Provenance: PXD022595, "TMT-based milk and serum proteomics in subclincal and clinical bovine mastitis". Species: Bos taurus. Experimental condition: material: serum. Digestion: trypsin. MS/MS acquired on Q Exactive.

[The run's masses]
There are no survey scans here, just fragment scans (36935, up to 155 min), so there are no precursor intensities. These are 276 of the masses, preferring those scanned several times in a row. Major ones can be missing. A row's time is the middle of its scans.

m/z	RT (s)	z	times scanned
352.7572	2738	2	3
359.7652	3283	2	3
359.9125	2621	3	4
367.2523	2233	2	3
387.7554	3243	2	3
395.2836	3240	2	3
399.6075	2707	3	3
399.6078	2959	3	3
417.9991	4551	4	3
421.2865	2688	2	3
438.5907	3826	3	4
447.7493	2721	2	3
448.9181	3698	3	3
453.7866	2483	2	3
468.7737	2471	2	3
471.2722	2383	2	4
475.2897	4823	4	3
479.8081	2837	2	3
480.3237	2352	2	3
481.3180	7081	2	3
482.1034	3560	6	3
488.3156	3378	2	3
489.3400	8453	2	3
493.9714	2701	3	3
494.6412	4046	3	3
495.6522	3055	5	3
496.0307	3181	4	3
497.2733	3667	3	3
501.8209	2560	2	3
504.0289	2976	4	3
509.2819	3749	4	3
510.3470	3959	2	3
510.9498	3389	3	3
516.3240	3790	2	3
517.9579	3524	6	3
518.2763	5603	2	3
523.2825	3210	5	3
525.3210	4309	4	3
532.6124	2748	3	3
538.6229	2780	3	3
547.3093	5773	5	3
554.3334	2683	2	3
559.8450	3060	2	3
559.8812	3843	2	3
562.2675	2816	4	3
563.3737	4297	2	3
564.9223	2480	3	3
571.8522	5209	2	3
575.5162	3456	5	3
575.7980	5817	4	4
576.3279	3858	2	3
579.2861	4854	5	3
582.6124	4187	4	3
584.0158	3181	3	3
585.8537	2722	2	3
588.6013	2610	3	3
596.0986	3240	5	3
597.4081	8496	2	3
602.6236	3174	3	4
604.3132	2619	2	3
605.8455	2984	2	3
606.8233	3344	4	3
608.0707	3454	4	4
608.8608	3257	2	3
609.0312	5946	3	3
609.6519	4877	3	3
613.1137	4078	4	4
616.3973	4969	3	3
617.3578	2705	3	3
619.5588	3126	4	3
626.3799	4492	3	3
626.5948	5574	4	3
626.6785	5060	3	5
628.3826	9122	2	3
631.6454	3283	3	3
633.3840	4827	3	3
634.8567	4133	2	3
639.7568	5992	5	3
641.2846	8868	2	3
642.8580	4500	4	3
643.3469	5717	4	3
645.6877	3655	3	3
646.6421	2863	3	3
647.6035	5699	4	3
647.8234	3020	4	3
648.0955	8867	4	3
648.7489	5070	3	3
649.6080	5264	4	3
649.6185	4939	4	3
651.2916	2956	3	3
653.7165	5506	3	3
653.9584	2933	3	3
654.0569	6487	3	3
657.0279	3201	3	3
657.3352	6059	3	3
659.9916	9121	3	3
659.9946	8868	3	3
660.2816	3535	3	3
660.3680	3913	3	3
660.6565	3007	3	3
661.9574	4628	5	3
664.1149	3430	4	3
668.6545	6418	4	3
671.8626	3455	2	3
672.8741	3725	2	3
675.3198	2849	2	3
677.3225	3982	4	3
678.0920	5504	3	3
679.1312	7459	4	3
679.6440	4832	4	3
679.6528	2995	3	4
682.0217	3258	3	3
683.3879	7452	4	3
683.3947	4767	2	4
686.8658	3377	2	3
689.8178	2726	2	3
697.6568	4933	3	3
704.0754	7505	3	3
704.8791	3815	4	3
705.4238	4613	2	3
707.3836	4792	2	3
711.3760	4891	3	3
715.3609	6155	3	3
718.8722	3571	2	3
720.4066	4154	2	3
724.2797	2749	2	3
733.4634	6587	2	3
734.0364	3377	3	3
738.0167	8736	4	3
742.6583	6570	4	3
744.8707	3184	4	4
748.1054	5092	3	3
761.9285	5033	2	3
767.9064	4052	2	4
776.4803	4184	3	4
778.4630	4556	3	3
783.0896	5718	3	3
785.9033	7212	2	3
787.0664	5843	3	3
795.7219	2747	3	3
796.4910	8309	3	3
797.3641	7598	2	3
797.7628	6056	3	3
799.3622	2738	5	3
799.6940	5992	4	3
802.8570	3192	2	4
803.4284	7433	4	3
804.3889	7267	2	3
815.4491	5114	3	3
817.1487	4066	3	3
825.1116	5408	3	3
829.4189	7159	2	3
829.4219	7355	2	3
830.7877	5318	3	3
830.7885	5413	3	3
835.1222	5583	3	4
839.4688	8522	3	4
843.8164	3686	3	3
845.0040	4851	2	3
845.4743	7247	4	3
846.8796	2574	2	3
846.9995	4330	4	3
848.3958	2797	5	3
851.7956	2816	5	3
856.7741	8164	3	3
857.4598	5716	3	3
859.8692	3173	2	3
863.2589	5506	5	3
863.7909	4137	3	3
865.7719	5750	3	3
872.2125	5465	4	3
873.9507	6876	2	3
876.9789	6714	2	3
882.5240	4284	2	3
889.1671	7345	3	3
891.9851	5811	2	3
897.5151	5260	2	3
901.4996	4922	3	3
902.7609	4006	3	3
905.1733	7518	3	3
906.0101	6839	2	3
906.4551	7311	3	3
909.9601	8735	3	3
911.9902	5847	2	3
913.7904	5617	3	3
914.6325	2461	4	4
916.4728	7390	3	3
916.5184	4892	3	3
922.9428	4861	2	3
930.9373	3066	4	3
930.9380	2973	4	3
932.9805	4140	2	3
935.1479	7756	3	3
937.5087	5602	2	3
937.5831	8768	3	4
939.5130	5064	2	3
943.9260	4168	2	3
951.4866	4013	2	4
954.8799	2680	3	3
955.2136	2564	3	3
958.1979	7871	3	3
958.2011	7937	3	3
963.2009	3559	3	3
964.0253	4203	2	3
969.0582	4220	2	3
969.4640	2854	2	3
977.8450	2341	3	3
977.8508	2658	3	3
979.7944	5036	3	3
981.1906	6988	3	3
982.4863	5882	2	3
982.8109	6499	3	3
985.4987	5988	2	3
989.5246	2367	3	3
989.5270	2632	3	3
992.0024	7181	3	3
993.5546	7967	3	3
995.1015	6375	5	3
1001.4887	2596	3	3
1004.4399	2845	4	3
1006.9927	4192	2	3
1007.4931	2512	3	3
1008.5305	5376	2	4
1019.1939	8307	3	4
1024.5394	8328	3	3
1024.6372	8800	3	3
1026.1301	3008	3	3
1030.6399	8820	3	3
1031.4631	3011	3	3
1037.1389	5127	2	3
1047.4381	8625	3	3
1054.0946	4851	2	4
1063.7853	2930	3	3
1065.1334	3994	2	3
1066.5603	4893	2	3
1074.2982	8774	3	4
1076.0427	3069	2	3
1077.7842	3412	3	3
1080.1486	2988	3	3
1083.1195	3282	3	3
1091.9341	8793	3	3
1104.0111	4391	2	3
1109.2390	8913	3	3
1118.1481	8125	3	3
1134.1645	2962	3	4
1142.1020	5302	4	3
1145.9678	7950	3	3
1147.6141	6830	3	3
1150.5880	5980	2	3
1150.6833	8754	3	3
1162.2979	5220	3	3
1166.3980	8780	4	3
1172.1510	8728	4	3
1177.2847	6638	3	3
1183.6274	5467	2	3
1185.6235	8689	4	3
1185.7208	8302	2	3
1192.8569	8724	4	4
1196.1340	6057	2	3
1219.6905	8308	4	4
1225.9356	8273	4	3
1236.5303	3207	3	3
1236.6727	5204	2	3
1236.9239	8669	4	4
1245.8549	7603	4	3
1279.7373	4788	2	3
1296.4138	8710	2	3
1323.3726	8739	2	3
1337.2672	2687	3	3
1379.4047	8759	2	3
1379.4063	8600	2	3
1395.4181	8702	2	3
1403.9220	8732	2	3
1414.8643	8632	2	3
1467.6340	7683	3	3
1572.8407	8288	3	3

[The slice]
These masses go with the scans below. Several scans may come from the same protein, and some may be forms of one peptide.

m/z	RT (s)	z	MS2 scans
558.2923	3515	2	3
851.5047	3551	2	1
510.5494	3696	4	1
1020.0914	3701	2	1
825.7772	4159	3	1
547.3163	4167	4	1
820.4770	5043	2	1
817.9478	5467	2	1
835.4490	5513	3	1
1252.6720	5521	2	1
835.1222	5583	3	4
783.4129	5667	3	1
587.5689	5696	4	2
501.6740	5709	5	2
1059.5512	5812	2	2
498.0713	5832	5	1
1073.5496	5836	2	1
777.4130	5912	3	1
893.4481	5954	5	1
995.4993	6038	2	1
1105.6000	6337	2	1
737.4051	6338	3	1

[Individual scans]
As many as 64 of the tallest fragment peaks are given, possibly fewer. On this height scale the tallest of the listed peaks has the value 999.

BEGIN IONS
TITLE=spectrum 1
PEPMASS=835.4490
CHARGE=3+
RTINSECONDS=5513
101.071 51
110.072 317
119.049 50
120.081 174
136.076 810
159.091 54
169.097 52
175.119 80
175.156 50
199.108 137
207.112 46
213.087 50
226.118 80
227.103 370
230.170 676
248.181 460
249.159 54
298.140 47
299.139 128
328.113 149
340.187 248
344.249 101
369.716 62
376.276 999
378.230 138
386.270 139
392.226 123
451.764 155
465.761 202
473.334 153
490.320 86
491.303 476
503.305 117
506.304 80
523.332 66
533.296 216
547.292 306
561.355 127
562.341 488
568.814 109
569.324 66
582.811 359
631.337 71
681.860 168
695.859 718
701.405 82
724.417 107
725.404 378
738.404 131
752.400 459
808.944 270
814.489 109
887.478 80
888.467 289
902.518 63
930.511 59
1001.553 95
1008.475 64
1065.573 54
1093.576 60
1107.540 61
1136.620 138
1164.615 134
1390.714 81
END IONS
Assignment: (tmt)-RHPYFYAPELLYYAN(deam)K(tmt) (secure)
Protein: Albumin (ALB, P02769)
Interpreted peaks:
| m/z | ion |
|---|---|
| 110.07 | H immonium |
| 120.08 | F immonium |
| 136.08 | Y immonium |
| 169.10 | AP internal |
| 199.11 | PE-CO internal |
| 227.10 | PE internal |
| 230.17 | intact tag |
| 298.14 | APE internal |
| 340.19 | PEL internal |
| 376.28 | y1 |
| 386.27 | b1 |
| 392.23 | b4++ |
| 465.76 | b5++ |
| 491.30 | y2 |
| 506.30 | b2-NH3 |
| 523.33 | b2 |
| 547.29 | b6++ |
| 562.34 | y3 |
| 582.81 | b7++ |
| 631.34 | b8++ |
| 695.86 | b9++ |
| 725.40 | y4 |
| 752.40 | b10++ |
| 808.94 | b11++ |
| 888.47 | y5 |
| 902.52 | a5 |
| 930.51 | b5 |
| 1001.55 | y6 |
| 1093.58 | b6 |
| 1136.62 | a7 |
| 1164.62 | b7 |
| 1390.71 | b9 |

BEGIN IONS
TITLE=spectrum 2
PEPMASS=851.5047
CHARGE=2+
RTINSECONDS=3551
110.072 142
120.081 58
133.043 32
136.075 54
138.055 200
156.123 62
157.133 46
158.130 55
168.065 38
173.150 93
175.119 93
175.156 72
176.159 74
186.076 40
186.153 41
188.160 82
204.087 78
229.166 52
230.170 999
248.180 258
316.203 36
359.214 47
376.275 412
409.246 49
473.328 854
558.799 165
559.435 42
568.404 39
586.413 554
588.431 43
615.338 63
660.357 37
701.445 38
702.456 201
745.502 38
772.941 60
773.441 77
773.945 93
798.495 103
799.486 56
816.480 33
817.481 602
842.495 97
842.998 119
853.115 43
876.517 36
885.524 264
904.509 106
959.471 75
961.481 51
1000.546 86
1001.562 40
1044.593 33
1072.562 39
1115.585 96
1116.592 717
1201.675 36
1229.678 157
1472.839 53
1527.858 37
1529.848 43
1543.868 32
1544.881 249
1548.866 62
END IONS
Assignment: (tmt)-K(tmt)DDSPDLPK(tmt) (secure)
Protein: Albumin (ALB, P02769)
Interpreted peaks:
| m/z | ion |
|---|---|
| 230.17 | intact tag |
| 376.28 | y1 |
| 473.33 | y2 |
| 558.80 | b6++ |
| 559.44 | a1 |
| 568.40 | y3-H2O |
| 586.41 | y3 |
| 615.34 | b7++ |
| 701.45 | y4 |
| 702.46 | b2 |
| 798.50 | y5 |
| 817.48 | b3 |
| 842.50 | parent-H2O++ |
| 843.00 | parent-NH3++ |
| 876.52 | a4 |
| 885.52 | y6 |
| 904.51 | b4 |
| 1000.55 | y7 |
| 1001.56 | b5 |
| 1115.59 | y8 |
| 1116.59 | b6 |
| 1201.68 | a7 |
| 1229.68 | b7 |

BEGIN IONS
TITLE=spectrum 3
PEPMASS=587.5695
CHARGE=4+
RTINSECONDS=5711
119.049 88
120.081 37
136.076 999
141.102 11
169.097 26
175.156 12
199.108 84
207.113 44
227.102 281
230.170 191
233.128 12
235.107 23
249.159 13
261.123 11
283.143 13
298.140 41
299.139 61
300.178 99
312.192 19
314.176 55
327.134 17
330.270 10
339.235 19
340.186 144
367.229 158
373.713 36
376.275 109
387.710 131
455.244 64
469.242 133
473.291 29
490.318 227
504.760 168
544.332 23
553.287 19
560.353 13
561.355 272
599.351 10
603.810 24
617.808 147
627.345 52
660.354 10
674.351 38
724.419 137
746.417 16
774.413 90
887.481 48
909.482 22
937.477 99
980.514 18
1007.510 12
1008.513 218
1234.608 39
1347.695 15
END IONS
Assignment: (tmt)-HPYFYAPELLYYANK(tmt) (secure)
Protein: Albumin (ALB, P02769)
Interpreted peaks:
| m/z | ion |
|---|---|
| 120.08 | F immonium |
| 136.08 | Y immonium |
| 141.10 | AP-CO internal |
| 169.10 | AP internal |
| 199.11 | PE-CO internal |
| 207.11 | YA-CO internal |
| 227.10 | PE internal |
| 230.17 | intact tag |
| 233.13 | PY-CO internal |
| 235.11 | YA internal |
| 261.12 | PY internal |
| 298.14 | APE internal |
| 299.14 | YY-CO internal |
| 314.18 | b3++ |
| 327.13 | YY internal |
| 339.24 | a1 |
| 340.19 | PEL internal |
| 367.23 | b1 |
| 376.28 | y1 |
| 387.71 | b4++ |
| 469.24 | b5++ |
| 473.29 | y2-NH3 |
| 490.32 | y2 |
| 504.76 | b6++ |
| 544.33 | y3-NH3 |
| 553.29 | b7++ |
| 561.36 | y3 |
| 599.35 | a3 |
| 617.81 | b8++ |
| 627.35 | b3 |
| 674.35 | b9++ |
| 724.42 | y4 |
| 746.42 | a4 |
| 774.41 | b4 |
| 887.48 | y5 |
| 909.48 | a5 |
| 937.48 | b5 |
| 980.51 | a6 |
| 1008.51 | b6 |
| 1234.61 | b8 |
| 1347.70 | b9 |

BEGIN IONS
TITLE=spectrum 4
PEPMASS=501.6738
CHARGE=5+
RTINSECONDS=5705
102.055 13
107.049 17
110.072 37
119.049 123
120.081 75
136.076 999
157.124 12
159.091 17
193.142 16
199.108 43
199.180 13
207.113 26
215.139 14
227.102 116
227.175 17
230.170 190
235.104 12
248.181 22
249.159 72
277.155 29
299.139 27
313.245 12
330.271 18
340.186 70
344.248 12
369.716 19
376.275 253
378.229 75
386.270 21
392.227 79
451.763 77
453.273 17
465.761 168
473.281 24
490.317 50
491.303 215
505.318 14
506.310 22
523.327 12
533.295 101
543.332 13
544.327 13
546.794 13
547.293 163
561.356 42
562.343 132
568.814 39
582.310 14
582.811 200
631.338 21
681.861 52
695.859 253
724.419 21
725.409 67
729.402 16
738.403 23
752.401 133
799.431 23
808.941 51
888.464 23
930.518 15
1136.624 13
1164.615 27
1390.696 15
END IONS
Same neutral mass as scan 1, at another charge, but 3 min later. Shared peaks include that scan's b9++, b10++, b11++, y1, y2, y3, y4 and y5.
Assignment: (tmt)-RHPYFYAPELLYYAN(deam)K(tmt) (probable)
Protein: Albumin (ALB, P02769)
Interpreted peaks:
| m/z | ion |
|---|---|
| 102.06 | E immonium |
| 110.07 | H immonium |
| 120.08 | F immonium |
| 136.08 | Y immonium |
| 199.11 | PE-CO internal |
| 199.18 | LL-CO internal |
| 227.10 | PE internal |
| 227.18 | LL internal |
| 230.17 | intact tag |
| 249.16 | LY-CO internal |
| 277.16 | LY internal |
| 340.19 | PEL internal |
| 376.28 | y1 |
| 386.27 | b1 |
| 392.23 | b4++ |
| 453.27 | PELL internal |
| 465.76 | b5++ |
| 491.30 | y2 |
| 505.32 | b2-H2O |
| 523.33 | b2 |
| 544.33 | y3-H2O |
| 547.29 | b6++ |
| 562.34 | y3 |
| 582.81 | b7++ |
| 631.34 | b8++ |
| 695.86 | b9++ |
| 725.41 | y4 |
| 752.40 | b10++ |
| 808.94 | b11++ |
| 888.46 | y5 |
| 930.52 | b5 |
| 1136.62 | a7 |
| 1164.62 | b7 |

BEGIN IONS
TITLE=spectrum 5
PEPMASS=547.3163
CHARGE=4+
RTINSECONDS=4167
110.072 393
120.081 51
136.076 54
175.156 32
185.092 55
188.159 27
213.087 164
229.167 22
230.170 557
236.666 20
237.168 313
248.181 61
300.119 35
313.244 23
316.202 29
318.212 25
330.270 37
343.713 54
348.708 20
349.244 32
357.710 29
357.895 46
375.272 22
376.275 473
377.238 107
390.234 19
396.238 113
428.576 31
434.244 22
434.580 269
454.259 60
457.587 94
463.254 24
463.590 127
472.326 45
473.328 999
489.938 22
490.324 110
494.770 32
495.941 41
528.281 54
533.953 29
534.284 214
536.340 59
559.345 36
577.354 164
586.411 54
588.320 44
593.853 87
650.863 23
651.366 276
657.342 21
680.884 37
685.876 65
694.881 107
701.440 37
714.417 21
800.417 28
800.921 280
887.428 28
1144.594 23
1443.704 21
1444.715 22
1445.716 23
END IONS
Compared with scan 2, this peptide measures about 484.24 Da heavier. Recurring here: scan 2's y1, y2, y3 and y4. Shifted by that mass, divided by the ion's charge: that scan's b6++ to 800.92 (b10++ here).
Assignment: (tmt)-FLSHK(tmt)DDSPDLPK(tmt) (secure)
Protein: Albumin (ALB, P02769)
Interpreted peaks:
| m/z | ion |
|---|---|
| 110.07 | H immonium |
| 120.08 | F immonium |
| 185.09 | SP internal |
| 213.09 | PD internal |
| 230.17 | intact tag |
| 237.17 | y2++ |
| 300.12 | DSP internal |
| 348.71 | b4-H2O++ |
| 349.24 | a1 |
| 357.71 | b4++ |
| 357.90 | b5+++ |
| 376.28 | y1 |
| 377.24 | b1 |
| 396.24 | b6+++ |
| 434.58 | b7+++ |
| 463.59 | b8+++ |
| 473.33 | y2 |
| 490.32 | b2 |
| 495.94 | b9+++ |
| 534.28 | b10+++ |
| 536.34 | b5++ |
| 559.35 | b3-H2O |
| 577.35 | b3 |
| 586.41 | y3 |
| 588.32 | K(tmt)DD internal |
| 593.85 | b6++ |
| 651.37 | b7++ |
| 685.88 | b8-H2O++ |
| 694.88 | b8++ |
| 701.44 | y4 |
| 714.42 | b4 |
| 800.92 | b10++ |

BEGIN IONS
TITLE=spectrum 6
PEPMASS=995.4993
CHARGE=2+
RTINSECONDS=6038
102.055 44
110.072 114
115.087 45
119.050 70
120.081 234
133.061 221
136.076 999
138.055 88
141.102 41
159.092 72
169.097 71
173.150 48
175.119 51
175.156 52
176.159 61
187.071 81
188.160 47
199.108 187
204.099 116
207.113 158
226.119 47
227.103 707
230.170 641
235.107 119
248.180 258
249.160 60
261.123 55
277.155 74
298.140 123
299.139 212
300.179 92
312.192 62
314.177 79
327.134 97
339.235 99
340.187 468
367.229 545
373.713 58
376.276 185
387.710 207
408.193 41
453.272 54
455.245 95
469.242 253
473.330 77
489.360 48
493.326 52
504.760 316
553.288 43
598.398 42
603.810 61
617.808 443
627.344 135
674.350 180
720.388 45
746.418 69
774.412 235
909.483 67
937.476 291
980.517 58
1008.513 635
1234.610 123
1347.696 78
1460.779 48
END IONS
Against scan 3, this peptide measures about 357.26 Da lighter. Shared peaks include that scan's b4, b5, b6, b7++, b8, b8++, b9 and b9++.
Assignment: (tmt)-HPYFYAPELLYYAN (secure)
Protein: Albumin (ALB, P02769)
Interpreted peaks:
| m/z | ion |
|---|---|
| 102.06 | E immonium |
| 110.07 | H immonium |
| 120.08 | F immonium |
| 133.06 | y1 |
| 136.08 | Y immonium |
| 141.10 | AP-CO internal |
| 169.10 | AP internal |
| 187.07 | y2-NH3 |
| 199.11 | PE-CO internal |
| 204.10 | y2 |
| 207.11 | YA-CO internal |
| 227.10 | PE internal |
| 230.17 | intact tag |
| 235.11 | YA internal |
| 249.16 | LY-CO internal |
| 261.12 | PY internal |
| 277.16 | LY internal |
| 298.14 | APE internal |
| 299.14 | YY-CO internal |
| 327.13 | YY internal |
| 339.24 | a1 |
| 340.19 | PEL internal |
| 367.23 | b1 |
| 408.19 | PYF internal |
| 453.27 | PELL internal |
| 553.29 | b7++ |
| 617.81 | b8++ |
| 627.34 | b3 |
| 674.35 | b9++ |
| 746.42 | a4 |
| 774.41 | b4 |
| 909.48 | a5 |
| 937.48 | b5 |
| 980.52 | a6 |
| 1008.51 | b6 |
| 1234.61 | b8 |
| 1347.70 | b9 |
| 1460.78 | b10 |

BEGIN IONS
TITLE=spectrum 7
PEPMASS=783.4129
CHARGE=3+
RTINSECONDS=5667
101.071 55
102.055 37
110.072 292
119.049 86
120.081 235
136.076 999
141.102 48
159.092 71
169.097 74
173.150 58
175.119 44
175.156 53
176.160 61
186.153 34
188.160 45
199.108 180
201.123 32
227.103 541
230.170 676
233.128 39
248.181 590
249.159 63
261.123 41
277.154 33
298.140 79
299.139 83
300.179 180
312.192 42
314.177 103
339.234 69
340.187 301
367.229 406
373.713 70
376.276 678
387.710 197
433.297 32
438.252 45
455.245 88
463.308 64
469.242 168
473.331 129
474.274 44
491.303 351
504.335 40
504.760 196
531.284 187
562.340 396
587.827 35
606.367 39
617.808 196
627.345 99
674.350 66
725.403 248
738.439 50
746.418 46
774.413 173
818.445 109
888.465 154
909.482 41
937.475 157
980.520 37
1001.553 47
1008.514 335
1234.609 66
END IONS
Compared with scan 3, the neutral mass is about 0.97 Da heavier. Shared peaks include that scan's b5, b5++, b6, b6++, b8, b8++, b9++ and y1. Shifted by that mass: scan 3's y4 to 725.40, y5 to 888.47.
Assignment: (tmt)-HPYFYAPELLYYAN(deam)K(tmt) (secure)
Protein: Albumin (ALB, P02769)
Interpreted peaks:
| m/z | ion |
|---|---|
| 102.06 | E immonium |
| 110.07 | H immonium |
| 120.08 | F immonium |
| 136.08 | Y immonium |
| 141.10 | AP-CO internal |
| 169.10 | AP internal |
| 199.11 | PE-CO internal |
| 227.10 | PE internal |
| 230.17 | intact tag |
| 233.13 | PY-CO internal |
| 249.16 | LY-CO internal |
| 261.12 | PY internal |
| 277.15 | LY internal |
| 298.14 | APE internal |
| 314.18 | b3++ |
| 339.23 | a1 |
| 340.19 | PEL internal |
| 367.23 | b1 |
| 376.28 | y1 |
| 387.71 | b4++ |
| 469.24 | b5++ |
| 474.27 | y2-NH3 |
| 491.30 | y2 |
| 504.76 | b6++ |
| 562.34 | y3 |
| 617.81 | b8++ |
| 627.35 | b3 |
| 674.35 | b9++ |
| 725.40 | y4 |
| 746.42 | a4 |
| 774.41 | b4 |
| 888.47 | y5 |
| 909.48 | a5 |
| 937.48 | b5 |
| 980.52 | a6 |
| 1001.55 | y6 |
| 1008.51 | b6 |
| 1234.61 | b8 |

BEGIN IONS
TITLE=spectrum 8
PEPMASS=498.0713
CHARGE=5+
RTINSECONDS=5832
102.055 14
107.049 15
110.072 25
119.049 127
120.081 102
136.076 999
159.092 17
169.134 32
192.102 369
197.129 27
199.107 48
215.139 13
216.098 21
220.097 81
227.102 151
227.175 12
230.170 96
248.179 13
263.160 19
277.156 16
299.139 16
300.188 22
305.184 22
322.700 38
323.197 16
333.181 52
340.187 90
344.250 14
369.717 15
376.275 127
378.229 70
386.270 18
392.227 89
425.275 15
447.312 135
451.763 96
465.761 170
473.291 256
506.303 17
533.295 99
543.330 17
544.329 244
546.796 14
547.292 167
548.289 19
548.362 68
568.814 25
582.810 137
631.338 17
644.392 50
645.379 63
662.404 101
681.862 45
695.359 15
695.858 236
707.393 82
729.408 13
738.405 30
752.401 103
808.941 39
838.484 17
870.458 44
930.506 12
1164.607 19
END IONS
Compared with scan 1, this peptide measures about 18.01 Da lighter. Shared peaks include that scan's b6++, b7, b7++, b8++, b9++, b10++, b11++ and y1. Shifted by that mass: that scan's y2 to 473.29, y3 to 544.33, y4 to 707.39, y5 to 870.46.
Assignment: (tmt)-RHPYFYAPELLYYAN(-nh3)K(tmt) (favoured)
Protein: Albumin (ALB, P02769), if the peptide is right
Interpreted peaks:
| m/z | ion |
|---|---|
| 102.06 | E immonium |
| 110.07 | H immonium |
| 120.08 | F immonium |
| 136.08 | Y immonium |
| 199.11 | PE-CO internal |
| 227.10 | PE internal |
| 227.18 | LL internal |
| 230.17 | intact tag |
| 277.16 | LY internal |
| 340.19 | PEL internal |
| 376.28 | y1 |
| 386.27 | b1 |
| 392.23 | b4++ |
| 465.76 | b5++ |
| 473.29 | y2 |
| 506.30 | b2-NH3 |
| 544.33 | y3 |
| 547.29 | b6++ |
| 582.81 | b7++ |
| 631.34 | b8++ |
| 695.86 | b9++ |
| 707.39 | y4 |
| 752.40 | b10++ |
| 808.94 | b11++ |
| 870.46 | y5 |
| 930.51 | b5 |
| 1164.61 | b7 |

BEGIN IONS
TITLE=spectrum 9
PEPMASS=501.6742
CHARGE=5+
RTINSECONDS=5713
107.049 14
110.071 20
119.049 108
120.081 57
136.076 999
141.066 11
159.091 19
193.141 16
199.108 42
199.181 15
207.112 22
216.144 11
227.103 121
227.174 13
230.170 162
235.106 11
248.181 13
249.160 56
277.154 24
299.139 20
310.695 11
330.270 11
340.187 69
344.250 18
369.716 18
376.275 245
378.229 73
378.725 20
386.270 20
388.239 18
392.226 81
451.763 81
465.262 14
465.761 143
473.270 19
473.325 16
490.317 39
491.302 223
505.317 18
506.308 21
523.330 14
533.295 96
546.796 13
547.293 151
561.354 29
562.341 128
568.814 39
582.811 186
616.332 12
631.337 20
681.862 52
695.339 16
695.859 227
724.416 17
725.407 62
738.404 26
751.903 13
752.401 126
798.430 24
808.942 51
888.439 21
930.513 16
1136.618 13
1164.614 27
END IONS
Same precursor as scan 4 and at about the same time. Recurring here: that scan's b8++, b9++, b10++, b11++, y1, y2, y3 and y4.
Assignment: (tmt)-RHPYFYAPELLYYAN(deam)K(tmt) (probable)
Protein: Albumin (ALB, P02769)
Interpreted peaks:
| m/z | ion |
|---|---|
| 110.07 | H immonium |
| 120.08 | F immonium |
| 136.08 | Y immonium |
| 199.11 | PE-CO internal |
| 199.18 | LL-CO internal |
| 207.11 | YA-CO internal |
| 227.10 | PE internal |
| 227.17 | LL internal |
| 230.17 | intact tag |
| 235.11 | YA internal |
| 249.16 | LY-CO internal |
| 277.15 | LY internal |
| 310.70 | b3++ |
| 340.19 | PEL internal |
| 376.28 | y1 |
| 386.27 | b1 |
| 392.23 | b4++ |
| 465.76 | b5++ |
| 491.30 | y2 |
| 505.32 | b2-H2O |
| 506.31 | b2-NH3 |
| 523.33 | b2 |
| 547.29 | b6++ |
| 562.34 | y3 |
| 582.81 | b7++ |
| 616.33 | PELLY internal |
| 631.34 | b8++ |
| 695.86 | b9++ |
| 725.41 | y4 |
| 752.40 | b10++ |
| 808.94 | b11++ |
| 930.51 | b5 |
| 1136.62 | a7 |
| 1164.61 | b7 |

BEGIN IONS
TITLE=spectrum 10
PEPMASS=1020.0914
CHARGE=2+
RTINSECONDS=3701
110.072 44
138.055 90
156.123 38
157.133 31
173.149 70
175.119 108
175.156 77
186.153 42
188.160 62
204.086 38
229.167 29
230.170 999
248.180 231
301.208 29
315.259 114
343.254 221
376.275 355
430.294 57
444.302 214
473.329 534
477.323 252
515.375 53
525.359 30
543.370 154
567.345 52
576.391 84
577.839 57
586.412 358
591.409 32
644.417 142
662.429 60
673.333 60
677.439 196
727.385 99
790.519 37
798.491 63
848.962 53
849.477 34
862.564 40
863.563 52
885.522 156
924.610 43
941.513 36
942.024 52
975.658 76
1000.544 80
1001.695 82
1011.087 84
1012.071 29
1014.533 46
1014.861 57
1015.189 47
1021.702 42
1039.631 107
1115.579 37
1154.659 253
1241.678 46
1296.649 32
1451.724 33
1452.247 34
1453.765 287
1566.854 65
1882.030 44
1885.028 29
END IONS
Relative to scan 5, this peptide measures about 147.07 Da lighter. The peaks in common include scan 5's y1, y2 and y3. Shifted by that mass, divided by the ion's charge: that scan's b2 to 343.25 (b1 here), b4 to 567.35 (b3 here), b7++ to 577.84 (b6++ here), b10++ to 727.39 (b9++ here).
Assignment: (tmt)-LSHK(tmt)DDSPDLPK(tmt) (secure)
Protein: Albumin (ALB, P02769)
Interpreted peaks:
| m/z | ion |
|---|---|
| 110.07 | H immonium |
| 230.17 | intact tag |
| 315.26 | a1 |
| 343.25 | b1 |
| 376.28 | y1 |
| 473.33 | y2 |
| 567.35 | b3 |
| 577.84 | b6++ |
| 586.41 | y3 |
| 727.39 | b9++ |
| 798.49 | y5 |
| 848.96 | y11++ |
| 885.52 | y6 |
| 924.61 | b4 |
| 1000.54 | y7 |
| 1011.09 | parent-H2O++ |
| 1039.63 | b5 |
| 1115.58 | y8 |
| 1154.66 | b6 |
| 1241.68 | b7 |
| 1453.77 | b9 |
| 1566.85 | b10 |

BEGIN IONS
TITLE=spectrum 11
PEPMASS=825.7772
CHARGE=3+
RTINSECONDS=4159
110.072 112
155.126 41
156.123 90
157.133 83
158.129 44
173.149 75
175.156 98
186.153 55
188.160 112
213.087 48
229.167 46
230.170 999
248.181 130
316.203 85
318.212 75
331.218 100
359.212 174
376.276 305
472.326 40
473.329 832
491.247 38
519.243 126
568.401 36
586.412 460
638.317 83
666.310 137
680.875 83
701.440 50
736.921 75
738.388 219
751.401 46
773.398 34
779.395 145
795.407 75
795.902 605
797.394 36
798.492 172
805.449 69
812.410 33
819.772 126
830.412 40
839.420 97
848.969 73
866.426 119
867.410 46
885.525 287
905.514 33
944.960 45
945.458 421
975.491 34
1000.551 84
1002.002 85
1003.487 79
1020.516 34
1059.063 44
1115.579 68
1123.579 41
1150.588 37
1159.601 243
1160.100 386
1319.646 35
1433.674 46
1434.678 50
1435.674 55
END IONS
Against scan 5, the neutral mass is about 289.07 Da heavier. Recurring here: that scan's y1, y2, y3 and y4. Moved by the same mass, divided by the ion's charge: that scan's b1 to 666.31 (b3 here), b2 to 779.40 (b4 here), b3 to 866.43 (b5 here), b4 to 1003.49 (b6 here), b5++ to 680.88 (b7++ here).
Assignment: (tmt)-EC(cam)FLSHK(tmt)DDSPDLPK(tmt) (secure)
Protein: Albumin (ALB, P02769)
Interpreted peaks:
| m/z | ion |
|---|---|
| 110.07 | H immonium |
| 213.09 | PD internal |
| 230.17 | intact tag |
| 331.22 | a1 |
| 359.21 | b1 |
| 376.28 | y1 |
| 473.33 | y2 |
| 491.25 | a2 |
| 519.24 | b2 |
| 568.40 | y3-H2O |
| 586.41 | y3 |
| 638.32 | a3 |
| 666.31 | b3 |
| 680.88 | b7++ |
| 701.44 | y4 |
| 736.92 | y9++ |
| 738.39 | b8++ |
| 751.40 | a4 |
| 779.40 | b4 |
| 795.90 | b9++ |
| 798.49 | y5 |
| 805.45 | y10++ |
| 819.77 | parent-H2O+++ |
| 830.41 | b10-H2O++ |
| 839.42 | b10++ |
| 848.97 | y11++ |
| 866.43 | b5 |
| 885.53 | y6 |
| 905.51 | y12++ |
| 945.46 | b12++ |
| 975.49 | a6 |
| 1000.55 | y7 |
| 1002.00 | b13++ |
| 1003.49 | b6 |
| 1059.06 | y14++ |
| 1115.58 | y8 |

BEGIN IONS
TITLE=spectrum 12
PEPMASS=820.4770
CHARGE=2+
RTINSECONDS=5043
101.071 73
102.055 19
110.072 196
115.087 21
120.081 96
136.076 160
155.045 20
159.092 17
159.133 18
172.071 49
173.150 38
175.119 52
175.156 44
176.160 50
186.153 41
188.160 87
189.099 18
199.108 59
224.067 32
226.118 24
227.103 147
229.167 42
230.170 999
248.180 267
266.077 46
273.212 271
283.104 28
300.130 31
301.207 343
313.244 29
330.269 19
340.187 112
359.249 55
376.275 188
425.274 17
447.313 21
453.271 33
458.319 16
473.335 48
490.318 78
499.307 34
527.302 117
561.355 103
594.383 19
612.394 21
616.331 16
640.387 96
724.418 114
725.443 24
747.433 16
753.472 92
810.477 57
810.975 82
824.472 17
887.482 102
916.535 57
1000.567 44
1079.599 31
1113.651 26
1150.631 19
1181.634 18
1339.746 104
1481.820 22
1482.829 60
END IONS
Compared with scan 3, this peptide measures about 707.31 Da lighter. Shared peaks include scan 3's y1, y2, y3, y4 and y5. Shifted by that mass: scan 3's b6 to 301.21 (b1 here), b8 to 527.30 (b3 here), b9 to 640.39 (b4 here).
Assignment: (tmt)-APELLYYANK(tmt) (secure)
Protein: Albumin (ALB, P02769)
Interpreted peaks:
| m/z | ion |
|---|---|
| 102.06 | E immonium |
| 136.08 | Y immonium |
| 230.17 | intact tag |
| 273.21 | a1 |
| 301.21 | b1 |
| 340.19 | PEL internal |
| 359.25 | y1-NH3 |
| 376.28 | y1 |
| 453.27 | PELL internal |
| 490.32 | y2 |
| 499.31 | a3 |
| 527.30 | b3 |
| 561.36 | y3 |
| 612.39 | a4 |
| 616.33 | PELLY internal |
| 640.39 | b4 |
| 724.42 | y4 |
| 753.47 | b5 |
| 887.48 | y5 |
| 916.54 | b6 |
| 1000.57 | y6 |
| 1079.60 | b7 |
| 1113.65 | y7 |
| 1150.63 | b8 |
| 1339.75 | y9 |

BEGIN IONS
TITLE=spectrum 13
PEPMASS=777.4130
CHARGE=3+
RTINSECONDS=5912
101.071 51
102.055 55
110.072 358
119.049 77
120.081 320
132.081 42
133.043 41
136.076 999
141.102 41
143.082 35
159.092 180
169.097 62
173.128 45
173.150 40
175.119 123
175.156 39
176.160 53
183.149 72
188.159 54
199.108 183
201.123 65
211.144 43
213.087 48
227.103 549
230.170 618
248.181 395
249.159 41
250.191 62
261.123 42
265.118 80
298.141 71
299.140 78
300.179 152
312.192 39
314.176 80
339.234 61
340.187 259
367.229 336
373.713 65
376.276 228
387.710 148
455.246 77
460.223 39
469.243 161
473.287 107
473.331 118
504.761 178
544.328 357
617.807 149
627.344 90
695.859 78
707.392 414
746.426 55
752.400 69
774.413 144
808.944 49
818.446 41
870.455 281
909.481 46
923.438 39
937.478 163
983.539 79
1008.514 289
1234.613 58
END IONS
Against scan 3, the neutral mass is about 17.03 Da lighter. The peaks in common include scan 3's b4++, b5, b5++, b6, b6++, b8, b8++ and y1. Moved by the same mass: that scan's y2 to 473.29, y3 to 544.33, y4 to 707.39, y5 to 870.46.
Assignment: (tmt)-HPYFYAPELLYYAN(-nh3)K(tmt) (favoured)
Protein: Albumin (ALB, P02769), if the peptide is right
Interpreted peaks:
| m/z | ion |
|---|---|
| 102.06 | E immonium |
| 110.07 | H immonium |
| 120.08 | F immonium |
| 136.08 | Y immonium |
| 141.10 | AP-CO internal |
| 169.10 | AP internal |
| 199.11 | PE-CO internal |
| 227.10 | PE internal |
| 230.17 | intact tag |
| 261.12 | PY internal |
| 298.14 | APE internal |
| 314.18 | b3++ |
| 339.23 | a1 |
| 340.19 | PEL internal |
| 367.23 | b1 |
| 376.28 | y1 |
| 387.71 | b4++ |
| 469.24 | b5++ |
| 473.29 | y2 |
| 504.76 | b6++ |
| 544.33 | y3 |
| 617.81 | b8++ |
| 627.34 | b3 |
| 707.39 | y4 |
| 774.41 | b4 |
| 870.46 | y5 |
| 909.48 | a5 |
| 937.48 | b5 |
| 983.54 | y6 |
| 1008.51 | b6 |
| 1234.61 | b8 |

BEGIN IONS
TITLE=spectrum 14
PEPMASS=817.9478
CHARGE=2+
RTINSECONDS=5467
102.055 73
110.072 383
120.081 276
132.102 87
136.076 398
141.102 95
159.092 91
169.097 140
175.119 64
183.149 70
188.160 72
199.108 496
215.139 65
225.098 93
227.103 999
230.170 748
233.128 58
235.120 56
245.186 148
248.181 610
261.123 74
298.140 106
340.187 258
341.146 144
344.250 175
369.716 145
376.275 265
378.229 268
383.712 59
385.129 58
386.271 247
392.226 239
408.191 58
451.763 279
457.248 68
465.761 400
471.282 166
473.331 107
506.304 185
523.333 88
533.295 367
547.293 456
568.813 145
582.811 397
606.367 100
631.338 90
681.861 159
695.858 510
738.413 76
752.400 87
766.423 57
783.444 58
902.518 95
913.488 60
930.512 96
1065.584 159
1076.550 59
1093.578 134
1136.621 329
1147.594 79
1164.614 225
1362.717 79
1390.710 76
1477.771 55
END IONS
Against scan 1, the neutral mass is about 869.44 Da lighter. Shared peaks include scan 1's b6, b6++, b7, b7++, b8++, b9, b9++ and b10++.
Assignment: (tmt)-RHPYFYAPELL (secure)
Protein: Albumin (ALB, P02769)
Interpreted peaks:
| m/z | ion |
|---|---|
| 102.06 | E immonium |
| 110.07 | H immonium |
| 120.08 | F immonium |
| 132.10 | y1 |
| 136.08 | Y immonium |
| 230.17 | intact tag |
| 245.19 | y2 |
| 298.14 | APE internal |
| 340.19 | PEL internal |
| 386.27 | b1 |
| 408.19 | PYF internal |
| 457.25 | b5-NH3++ |
| 465.76 | b5++ |
| 471.28 | y4 |
| 506.30 | b2-NH3 |
| 523.33 | b2 |
| 547.29 | b6++ |
| 582.81 | b7++ |
| 631.34 | b8++ |
| 695.86 | b9++ |
| 752.40 | b10++ |
| 766.42 | b4-NH3 |
| 783.44 | b4 |
| 902.52 | a5 |
| 913.49 | b5-NH3 |
| 930.51 | b5 |
| 1065.58 | a6 |
| 1076.55 | b6-NH3 |
| 1093.58 | b6 |
| 1136.62 | a7 |
| 1147.59 | b7-NH3 |
| 1164.61 | b7 |
| 1362.72 | a9 |
| 1390.71 | b9 |

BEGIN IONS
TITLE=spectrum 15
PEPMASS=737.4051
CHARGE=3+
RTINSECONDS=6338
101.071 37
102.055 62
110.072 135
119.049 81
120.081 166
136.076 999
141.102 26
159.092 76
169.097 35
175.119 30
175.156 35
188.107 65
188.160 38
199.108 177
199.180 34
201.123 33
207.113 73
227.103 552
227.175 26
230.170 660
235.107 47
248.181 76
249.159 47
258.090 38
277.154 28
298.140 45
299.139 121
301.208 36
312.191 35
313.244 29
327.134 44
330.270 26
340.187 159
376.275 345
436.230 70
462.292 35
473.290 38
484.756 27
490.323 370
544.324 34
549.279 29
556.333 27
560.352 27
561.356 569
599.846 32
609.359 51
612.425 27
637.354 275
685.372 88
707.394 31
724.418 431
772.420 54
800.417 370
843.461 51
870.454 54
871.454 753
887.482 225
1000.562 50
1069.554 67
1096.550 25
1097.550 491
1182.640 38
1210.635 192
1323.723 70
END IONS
Relative to scan 3, this peptide measures about 137.06 Da lighter. Shared peaks include that scan's y1, y2, y3, y4 and y5. Shifted by that mass: that scan's b4 to 637.35 (b3 here), b5 to 800.42 (b4 here), b6 to 871.45 (b5 here), b8 to 1097.55 (b7 here), b9 to 1210.64 (b8 here).
Assignment: (tmt)-PYFYAPELLYYANK(tmt) (secure)
Protein: Albumin (ALB, P02769)
Interpreted peaks:
| m/z | ion |
|---|---|
| 102.06 | E immonium |
| 120.08 | F immonium |
| 136.08 | Y immonium |
| 141.10 | AP-CO internal |
| 169.10 | AP internal |
| 199.11 | PE-CO internal |
| 199.18 | LL-CO internal |
| 207.11 | YA-CO internal |
| 227.10 | PE internal |
| 227.18 | LL internal |
| 230.17 | intact tag |
| 235.11 | YA internal |
| 249.16 | LY-CO internal |
| 277.15 | LY internal |
| 298.14 | APE internal |
| 299.14 | YY-CO internal |
| 327.13 | YY internal |
| 340.19 | PEL internal |
| 376.28 | y1 |
| 462.29 | a2 |
| 473.29 | y2-NH3 |
| 490.32 | y2 |
| 544.32 | y3-NH3 |
| 561.36 | y3 |
| 609.36 | a3 |
| 637.35 | b3 |
| 707.39 | y4-NH3 |
| 724.42 | y4 |
| 772.42 | a4 |
| 800.42 | b4 |
| 843.46 | a5 |
| 870.45 | y5-NH3 |
| 871.45 | b5 |
| 887.48 | y5 |
| 1000.56 | y6 |
| 1069.55 | a7 |
| 1097.55 | b7 |
| 1182.64 | a8 |
| 1210.64 | b8 |
| 1323.72 | b9 |

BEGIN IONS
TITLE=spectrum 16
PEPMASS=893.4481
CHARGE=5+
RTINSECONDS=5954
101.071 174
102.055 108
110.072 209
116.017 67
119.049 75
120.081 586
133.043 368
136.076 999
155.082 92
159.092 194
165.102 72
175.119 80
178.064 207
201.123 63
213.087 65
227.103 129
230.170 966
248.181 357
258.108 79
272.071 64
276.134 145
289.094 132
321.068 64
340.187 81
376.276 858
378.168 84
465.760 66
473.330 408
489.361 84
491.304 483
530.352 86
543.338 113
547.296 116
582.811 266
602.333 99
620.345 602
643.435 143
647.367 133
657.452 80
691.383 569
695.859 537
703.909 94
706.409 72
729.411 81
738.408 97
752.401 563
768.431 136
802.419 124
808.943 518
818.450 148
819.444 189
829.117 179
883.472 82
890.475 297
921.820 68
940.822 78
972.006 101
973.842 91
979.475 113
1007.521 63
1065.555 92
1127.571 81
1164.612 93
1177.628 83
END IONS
Assignment: (tmt)-RHPYFYAPELLYYANK(tmt)YNGVFQEC(cam)C(cam)QAEDK(tmt) with an M+2 precursor (favoured) or (tmt)-RHPYFYAPELLYYANK(tmt)YN(deam)GVFQEC(cam)C(cam)QAEDK(tmt) with an M+1 precursor (outside chance)
Protein: Albumin (ALB, P02769)
Interpreted peaks, assuming the first:
| m/z | ion |
|---|---|
| 101.07 | Q immonium |
| 102.06 | E immonium |
| 110.07 | H immonium |
| 120.08 | F immonium |
| 133.04 | C(cam) immonium |
| 136.08 | Y immonium |
| 227.10 | PE internal |
| 230.17 | intact tag |
| 258.11 | QE internal |
| 276.13 | FQ internal |
| 321.07 | C(cam)C(cam) internal |
| 340.19 | PEL internal |
| 376.28 | y1 |
| 465.76 | b5++ |
| 491.30 | y2 |
| 547.30 | b6++ |
| 582.81 | b7++ |
| 602.33 | y3-H2O |
| 620.35 | y3 |
| 691.38 | y4 |
| 695.86 | b9++ |
| 706.41 | YANK(tmt) internal |
| 752.40 | b10++ |
| 802.42 | y5-NH3 |
| 808.94 | b11++ |
| 819.44 | y5 |
| 829.12 | b16+++ |
| 883.47 | b17+++ |
| 890.48 | b12++ |
| 972.01 | b13++ |
| 979.48 | y6 |
| 1007.52 | b14++ |
| 1164.61 | b7 |

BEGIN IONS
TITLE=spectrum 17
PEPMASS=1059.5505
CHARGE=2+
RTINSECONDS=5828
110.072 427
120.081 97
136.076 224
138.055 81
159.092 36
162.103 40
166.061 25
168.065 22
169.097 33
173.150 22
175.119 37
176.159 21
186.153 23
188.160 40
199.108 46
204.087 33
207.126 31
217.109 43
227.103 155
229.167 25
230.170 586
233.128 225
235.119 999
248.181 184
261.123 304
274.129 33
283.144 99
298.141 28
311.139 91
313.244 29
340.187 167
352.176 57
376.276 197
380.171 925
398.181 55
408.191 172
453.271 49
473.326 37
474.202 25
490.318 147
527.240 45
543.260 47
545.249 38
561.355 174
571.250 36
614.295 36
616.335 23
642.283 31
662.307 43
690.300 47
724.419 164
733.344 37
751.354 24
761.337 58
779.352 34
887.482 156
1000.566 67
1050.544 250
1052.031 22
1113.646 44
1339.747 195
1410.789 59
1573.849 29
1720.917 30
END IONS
Relative to scan 3, the neutral mass is about 229.16 Da lighter. The peaks in common include scan 3's y1, y2, y3, y4 and y5. Shifted by that mass: that scan's b3 to 398.18, b4 to 545.25, b6 to 779.35.
Assignment: HPYFYAPELLYYANK(tmt) (secure)
Protein: Albumin (ALB, P02769)
Interpreted peaks:
| m/z | ion |
|---|---|
| 110.07 | H immonium |
| 120.08 | F immonium |
| 136.08 | Y immonium |
| 169.10 | AP internal |
| 199.11 | PE-CO internal |
| 207.13 | a2 |
| 217.11 | b2-H2O |
| 227.10 | PE internal |
| 230.17 | intact tag |
| 233.13 | PY-CO internal |
| 235.12 | b2 |
| 261.12 | PY internal |
| 283.14 | YF-CO internal |
| 298.14 | APE internal |
| 311.14 | YF internal |
| 340.19 | PEL internal |
| 376.28 | y1 |
| 380.17 | b3-H2O |
| 398.18 | b3 |
| 408.19 | PYF internal |
| 453.27 | PELL internal |
| 474.20 | YFY internal |
| 490.32 | y2 |
| 527.24 | b4-H2O |
| 545.25 | b4 |
| 561.36 | y3 |
| 616.34 | PELLY internal |
| 690.30 | b5-H2O |
| 724.42 | y4 |
| 751.35 | a6 |
| 761.34 | b6-H2O |
| 779.35 | b6 |
| 887.48 | y5 |
| 1000.57 | y6 |
| 1050.54 | parent-H2O++ |
| 1113.65 | y7 |
| 1339.75 | y9 |
| 1410.79 | y10 |
| 1573.85 | y11 |
| 1720.92 | y12 |

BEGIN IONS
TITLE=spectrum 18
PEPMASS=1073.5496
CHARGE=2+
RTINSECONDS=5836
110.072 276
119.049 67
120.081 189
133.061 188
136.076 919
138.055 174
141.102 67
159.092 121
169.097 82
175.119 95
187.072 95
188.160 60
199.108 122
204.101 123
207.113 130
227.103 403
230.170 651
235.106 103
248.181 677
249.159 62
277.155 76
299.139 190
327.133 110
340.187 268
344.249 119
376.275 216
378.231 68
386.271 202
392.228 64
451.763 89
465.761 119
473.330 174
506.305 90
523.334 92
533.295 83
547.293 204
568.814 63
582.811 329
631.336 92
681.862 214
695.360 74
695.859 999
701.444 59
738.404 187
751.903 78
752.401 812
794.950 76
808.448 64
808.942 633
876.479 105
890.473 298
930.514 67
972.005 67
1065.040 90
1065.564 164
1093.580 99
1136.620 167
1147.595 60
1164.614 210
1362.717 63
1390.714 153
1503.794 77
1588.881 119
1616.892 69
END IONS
Compared with scan 6, this peptide measures about 156.10 Da heavier. The peaks in common include scan 6's y1 and y2. Shifted by that mass, divided by the ion's charge: scan 6's b1 to 523.33 (b2 here), b4 to 930.51 (b5 here), b5 to 1093.58 (b6 here), b6 to 1164.61 (b7 here), b7++ to 631.34 (b8++ here).
Assignment: (tmt)-RHPYFYAPELLYYAN (secure)
Protein: Albumin (ALB, P02769)
Interpreted peaks:
| m/z | ion |
|---|---|
| 110.07 | H immonium |
| 120.08 | F immonium |
| 133.06 | y1 |
| 136.08 | Y immonium |
| 141.10 | AP-CO internal |
| 169.10 | AP internal |
| 187.07 | y2-NH3 |
| 199.11 | PE-CO internal |
| 204.10 | y2 |
| 207.11 | YA-CO internal |
| 227.10 | PE internal |
| 230.17 | intact tag |
| 235.11 | YA internal |
| 249.16 | LY-CO internal |
| 277.16 | LY internal |
| 299.14 | YY-CO internal |
| 327.13 | YY internal |
| 340.19 | PEL internal |
| 386.27 | b1 |
| 506.31 | b2-NH3 |
| 523.33 | b2 |
| 582.81 | b7++ |
| 631.34 | b8++ |
| 695.86 | b9++ |
| 752.40 | b10++ |
| 808.94 | b11++ |
| 890.47 | b12++ |
| 930.51 | b5 |
| 972.01 | b13++ |
| 1065.04 | parent-NH3++ |
| 1093.58 | b6 |
| 1136.62 | a7 |
| 1147.60 | b7-NH3 |
| 1164.61 | b7 |
| 1362.72 | a9 |
| 1390.71 | b9 |
| 1503.79 | b10 |
| 1588.88 | a11 |
| 1616.89 | b11 |

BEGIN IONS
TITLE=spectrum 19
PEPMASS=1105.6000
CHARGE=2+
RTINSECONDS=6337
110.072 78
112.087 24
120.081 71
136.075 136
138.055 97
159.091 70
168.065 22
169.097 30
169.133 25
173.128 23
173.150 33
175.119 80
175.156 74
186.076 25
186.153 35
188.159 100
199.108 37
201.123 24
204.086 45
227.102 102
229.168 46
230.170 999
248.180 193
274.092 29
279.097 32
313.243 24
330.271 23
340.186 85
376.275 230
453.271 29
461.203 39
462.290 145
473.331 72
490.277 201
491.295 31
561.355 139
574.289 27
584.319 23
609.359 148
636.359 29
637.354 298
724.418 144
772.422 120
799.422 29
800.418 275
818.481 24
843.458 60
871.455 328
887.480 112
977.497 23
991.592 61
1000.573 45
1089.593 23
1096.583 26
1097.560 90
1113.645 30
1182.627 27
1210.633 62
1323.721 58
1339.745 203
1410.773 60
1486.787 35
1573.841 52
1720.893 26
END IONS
Same neutral mass as scan 15, at another charge and at about the same time. The peaks in common include that scan's b7, b8, b9, y1, y3, y4, y5 and y6.
Assignment: (tmt)-PYFYAPELLYYANK(tmt) (secure)
Protein: Albumin (ALB, P02769)
Interpreted peaks:
| m/z | ion |
|---|---|
| 120.08 | F immonium |
| 136.08 | Y immonium |
| 169.10 | AP internal |
| 199.11 | PE-CO internal |
| 227.10 | PE internal |
| 230.17 | intact tag |
| 340.19 | PEL internal |
| 376.28 | y1 |
| 453.27 | PELL internal |
| 461.20 | YAPE internal |
| 462.29 | a2 |
| 561.36 | y3 |
| 609.36 | a3 |
| 637.35 | b3 |
| 724.42 | y4 |
| 772.42 | a4 |
| 800.42 | b4 |
| 843.46 | a5 |
| 871.46 | b5 |
| 887.48 | y5 |
| 1000.57 | y6 |
| 1096.58 | parent-H2O++ |
| 1097.56 | b7 |
| 1113.65 | y7 |
| 1210.63 | b8 |
| 1323.72 | b9 |
| 1339.75 | y9 |
| 1410.77 | y10 |
| 1486.79 | b10 |
| 1573.84 | y11 |
| 1720.89 | b12 |

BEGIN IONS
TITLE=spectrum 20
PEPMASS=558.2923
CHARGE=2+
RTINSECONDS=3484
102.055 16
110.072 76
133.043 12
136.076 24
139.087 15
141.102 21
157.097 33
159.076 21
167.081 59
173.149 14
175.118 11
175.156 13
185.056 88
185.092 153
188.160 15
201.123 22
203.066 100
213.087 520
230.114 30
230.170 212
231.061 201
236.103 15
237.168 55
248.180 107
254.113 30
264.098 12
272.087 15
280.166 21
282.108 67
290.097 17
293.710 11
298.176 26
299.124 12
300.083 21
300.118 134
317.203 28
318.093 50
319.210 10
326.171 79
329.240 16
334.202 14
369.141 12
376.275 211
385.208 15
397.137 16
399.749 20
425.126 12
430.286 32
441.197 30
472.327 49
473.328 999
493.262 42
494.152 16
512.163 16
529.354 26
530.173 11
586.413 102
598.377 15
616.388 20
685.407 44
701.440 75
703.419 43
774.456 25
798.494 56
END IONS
Against scan 2, the neutral mass is about 586.42 Da lighter. Recurring here: that scan's y1, y2, y3, y4 and y5. Moved by the same mass: scan 2's b3 to 231.06 (b2 here), b4 to 318.09 (b3 here), b6 to 530.17 (b5 here).
Assignment: DDSPDLPK(tmt) (secure)
Protein: Albumin (ALB, P02769)
Interpreted peaks:
| m/z | ion |
|---|---|
| 157.10 | SP-CO internal |
| 167.08 | SP-H2O internal |
| 185.09 | SP internal |
| 203.07 | a2 |
| 213.09 | PD internal |
| 230.17 | intact tag |
| 231.06 | b2 |
| 282.11 | DSP-H2O internal |
| 290.10 | a3 |
| 300.08 | b3-H2O |
| 300.12 | DSP internal |
| 318.09 | b3 |
| 326.17 | PDL internal |
| 376.28 | y1 |
| 397.14 | b4-H2O |
| 399.75 | y5++ |
| 473.33 | y2 |
| 512.16 | b5-H2O |
| 530.17 | b5 |
| 586.41 | y3 |
| 701.44 | y4 |
| 798.49 | y5 |

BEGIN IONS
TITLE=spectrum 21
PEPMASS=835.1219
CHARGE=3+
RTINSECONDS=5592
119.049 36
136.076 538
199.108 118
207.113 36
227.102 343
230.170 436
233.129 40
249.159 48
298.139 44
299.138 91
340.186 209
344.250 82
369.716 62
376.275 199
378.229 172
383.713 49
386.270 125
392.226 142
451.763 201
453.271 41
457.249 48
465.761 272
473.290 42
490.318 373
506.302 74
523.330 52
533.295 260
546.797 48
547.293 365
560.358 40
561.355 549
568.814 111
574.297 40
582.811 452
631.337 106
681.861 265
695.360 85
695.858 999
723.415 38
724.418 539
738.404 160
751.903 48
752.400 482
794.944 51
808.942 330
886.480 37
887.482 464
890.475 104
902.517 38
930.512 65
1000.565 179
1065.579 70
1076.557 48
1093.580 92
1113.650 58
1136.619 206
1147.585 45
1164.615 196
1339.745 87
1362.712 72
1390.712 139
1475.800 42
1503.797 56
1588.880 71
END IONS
Relative to scan 1, this peptide measures about 0.98 Da lighter. The peaks in common include scan 1's b7, b7++, b8++, b9, b9++, b10++, b11++ and y1. Shifted by that mass: scan 1's y2 to 490.32, y3 to 561.36, y4 to 724.42, y5 to 887.48, y6 to 1000.57.
Assignment: (tmt)-RHPYFYAPELLYYANK(tmt) (secure)
Protein: Albumin (ALB, P02769)
Interpreted peaks:
| m/z | ion |
|---|---|
| 136.08 | Y immonium |
| 199.11 | PE-CO internal |
| 227.10 | PE internal |
| 230.17 | intact tag |
| 298.14 | APE internal |
| 340.19 | PEL internal |
| 376.28 | y1 |
| 383.71 | b4-NH3++ |
| 386.27 | b1 |
| 392.23 | b4++ |
| 453.27 | PELL internal |
| 457.25 | b5-NH3++ |
| 465.76 | b5++ |
| 473.29 | y2-NH3 |
| 490.32 | y2 |
| 506.30 | b2-NH3 |
| 523.33 | b2 |
| 547.29 | b6++ |
| 561.36 | y3 |
| 574.30 | b7-NH3++ |
| 582.81 | b7++ |
| 631.34 | b8++ |
| 695.86 | b9++ |
| 724.42 | y4 |
| 752.40 | b10++ |
| 808.94 | b11++ |
| 887.48 | y5 |
| 890.48 | b12++ |
| 902.52 | a5 |
| 930.51 | b5 |
| 1000.57 | y6 |
| 1065.58 | a6 |
| 1076.56 | b6-NH3 |
| 1093.58 | b6 |
| 1113.65 | y7 |
| 1136.62 | a7 |
| 1147.59 | b7-NH3 |
| 1164.62 | b7 |
| 1339.75 | y9 |
| 1362.71 | a9 |
| 1390.71 | b9 |
| 1475.80 | a10 |
| 1503.80 | b10 |

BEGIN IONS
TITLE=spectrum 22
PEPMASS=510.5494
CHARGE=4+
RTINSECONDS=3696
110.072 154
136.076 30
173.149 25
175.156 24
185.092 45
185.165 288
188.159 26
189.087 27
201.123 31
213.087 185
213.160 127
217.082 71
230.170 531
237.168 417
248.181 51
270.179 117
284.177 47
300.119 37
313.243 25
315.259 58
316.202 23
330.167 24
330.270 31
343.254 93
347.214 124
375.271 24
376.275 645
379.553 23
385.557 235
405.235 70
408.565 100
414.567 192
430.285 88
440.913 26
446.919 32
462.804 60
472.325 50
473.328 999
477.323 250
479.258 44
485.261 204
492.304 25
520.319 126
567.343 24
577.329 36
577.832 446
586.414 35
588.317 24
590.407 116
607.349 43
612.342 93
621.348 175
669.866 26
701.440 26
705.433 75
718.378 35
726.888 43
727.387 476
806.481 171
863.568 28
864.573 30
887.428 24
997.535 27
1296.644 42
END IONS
Same neutral mass as scan 10, in a different charge state and at about the same time. Shared peaks include that scan's b1, b3, b6++, b9++, y1, y2 and y3.
Assignment: (tmt)-LSHK(tmt)DDSPDLPK(tmt) (secure)
Protein: Albumin (ALB, P02769)
Interpreted peaks:
| m/z | ion |
|---|---|
| 110.07 | H immonium |
| 185.09 | SP internal |
| 213.09 | PD internal |
| 230.17 | intact tag |
| 237.17 | y2++ |
| 284.18 | b3++ |
| 300.12 | DSP internal |
| 315.26 | a1 |
| 343.25 | b1 |
| 347.21 | b5+++ |
| 376.28 | y1 |
| 385.56 | b6+++ |
| 414.57 | b7+++ |
| 430.29 | b2 |
| 446.92 | b8+++ |
| 462.80 | b4++ |
| 473.33 | y2 |
| 485.26 | b9+++ |
| 520.32 | b5++ |
| 567.34 | b3 |
| 577.83 | b6++ |
| 586.41 | y3 |
| 588.32 | K(tmt)DD internal |
| 612.34 | b7-H2O++ |
| 621.35 | b7++ |
| 701.44 | y4 |
| 718.38 | b9-H2O++ |
| 727.39 | b9++ |

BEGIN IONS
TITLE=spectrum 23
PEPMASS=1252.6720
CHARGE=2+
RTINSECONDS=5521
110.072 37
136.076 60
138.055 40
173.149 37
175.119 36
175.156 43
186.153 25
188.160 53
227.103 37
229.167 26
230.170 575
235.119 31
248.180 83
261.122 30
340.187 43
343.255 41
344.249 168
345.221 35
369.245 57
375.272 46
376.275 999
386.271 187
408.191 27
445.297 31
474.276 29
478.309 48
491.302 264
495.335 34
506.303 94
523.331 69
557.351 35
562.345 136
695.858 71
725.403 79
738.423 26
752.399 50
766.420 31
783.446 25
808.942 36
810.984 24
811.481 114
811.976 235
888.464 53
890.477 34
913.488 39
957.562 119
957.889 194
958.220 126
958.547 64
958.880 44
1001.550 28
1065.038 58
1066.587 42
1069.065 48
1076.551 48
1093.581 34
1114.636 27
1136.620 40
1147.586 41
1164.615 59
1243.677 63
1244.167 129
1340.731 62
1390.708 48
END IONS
Same neutral mass as scan 4, in a different charge state, but 3 min earlier. Recurring here: scan 4's b9++, b10++, b11++, y1, y2, y3, y4 and y5.
Assignment: (tmt)-RHPYFYAPELLYYAN(deam)K(tmt) (secure)
Protein: Albumin (ALB, P02769)
Interpreted peaks:
| m/z | ion |
|---|---|
| 110.07 | H immonium |
| 136.08 | Y immonium |
| 227.10 | PE internal |
| 230.17 | intact tag |
| 235.12 | HP internal |
| 261.12 | PY internal |
| 340.19 | PEL internal |
| 376.28 | y1 |
| 386.27 | b1 |
| 408.19 | PYF internal |
| 474.28 | y2-NH3 |
| 491.30 | y2 |
| 495.34 | a2 |
| 506.30 | b2-NH3 |
| 523.33 | b2 |
| 562.35 | y3 |
| 695.86 | b9++ |
| 725.40 | y4 |
| 752.40 | b10++ |
| 766.42 | b4-NH3 |
| 783.45 | b4 |
| 808.94 | b11++ |
| 888.46 | y5 |
| 890.48 | b12++ |
| 913.49 | b5-NH3 |
| 1001.55 | y6 |
| 1065.04 | b15++ |
| 1076.55 | b6-NH3 |
| 1093.58 | b6 |
| 1114.64 | y7 |
| 1136.62 | a7 |
| 1147.59 | b7-NH3 |
| 1164.62 | b7 |
| 1243.68 | y8 |
| 1244.17 | parent-NH3++ |
| 1340.73 | y9 |
| 1390.71 | b9 |

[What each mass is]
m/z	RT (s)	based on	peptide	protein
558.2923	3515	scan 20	DDSPDLPK(tmt)	ALB
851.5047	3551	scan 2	(tmt)-K(tmt)DDSPDLPK(tmt)	ALB
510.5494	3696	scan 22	(tmt)-LSHK(tmt)DDSPDLPK(tmt)	ALB
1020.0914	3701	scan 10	(tmt)-LSHK(tmt)DDSPDLPK(tmt)	ALB
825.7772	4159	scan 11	(tmt)-EC(cam)FLSHK(tmt)DDSPDLPK(tmt)	ALB
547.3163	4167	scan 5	(tmt)-FLSHK(tmt)DDSPDLPK(tmt)	ALB
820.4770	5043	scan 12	(tmt)-APELLYYANK(tmt)	ALB
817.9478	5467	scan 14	(tmt)-RHPYFYAPELL	ALB
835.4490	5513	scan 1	(tmt)-RHPYFYAPELLYYAN(deam)K(tmt)	ALB
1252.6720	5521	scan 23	(tmt)-RHPYFYAPELLYYAN(deam)K(tmt)	ALB
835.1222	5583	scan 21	(tmt)-RHPYFYAPELLYYANK(tmt)	ALB
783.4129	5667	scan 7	(tmt)-HPYFYAPELLYYAN(deam)K(tmt)	ALB
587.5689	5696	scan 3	(tmt)-HPYFYAPELLYYANK(tmt)	ALB
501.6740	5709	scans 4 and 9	(tmt)-RHPYFYAPELLYYAN(deam)K(tmt)	ALB
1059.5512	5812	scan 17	HPYFYAPELLYYANK(tmt)	ALB
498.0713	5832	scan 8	(tmt)-RHPYFYAPELLYYAN(-nh3)K(tmt) (uncertain)	ALB, if the peptide is right
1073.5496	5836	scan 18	(tmt)-RHPYFYAPELLYYAN	ALB
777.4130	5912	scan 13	(tmt)-HPYFYAPELLYYAN(-nh3)K(tmt) (uncertain)	ALB, if the peptide is right
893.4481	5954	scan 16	(tmt)-RHPYFYAPELLYYANK(tmt)YNGVFQEC(cam)C(cam)QAEDK(tmt) with an M+2 precursor (uncertain)	ALB
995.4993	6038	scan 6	(tmt)-HPYFYAPELLYYAN	ALB
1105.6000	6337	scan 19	(tmt)-PYFYAPELLYYANK(tmt)	ALB
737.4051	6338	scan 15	(tmt)-PYFYAPELLYYANK(tmt)	ALB

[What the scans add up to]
- Scans 1, 2, 3, 4, 5, 6, 7, 9, 10, 11, 12, 14, 15, 16, 17, 18, 19, 20, 21, 22 and 23: 13 peptides of Albumin (ALB, P02769). These scans cover residues 124-138 and 168-197 of its 607 residues. Scans 8 and 13 may belong here too.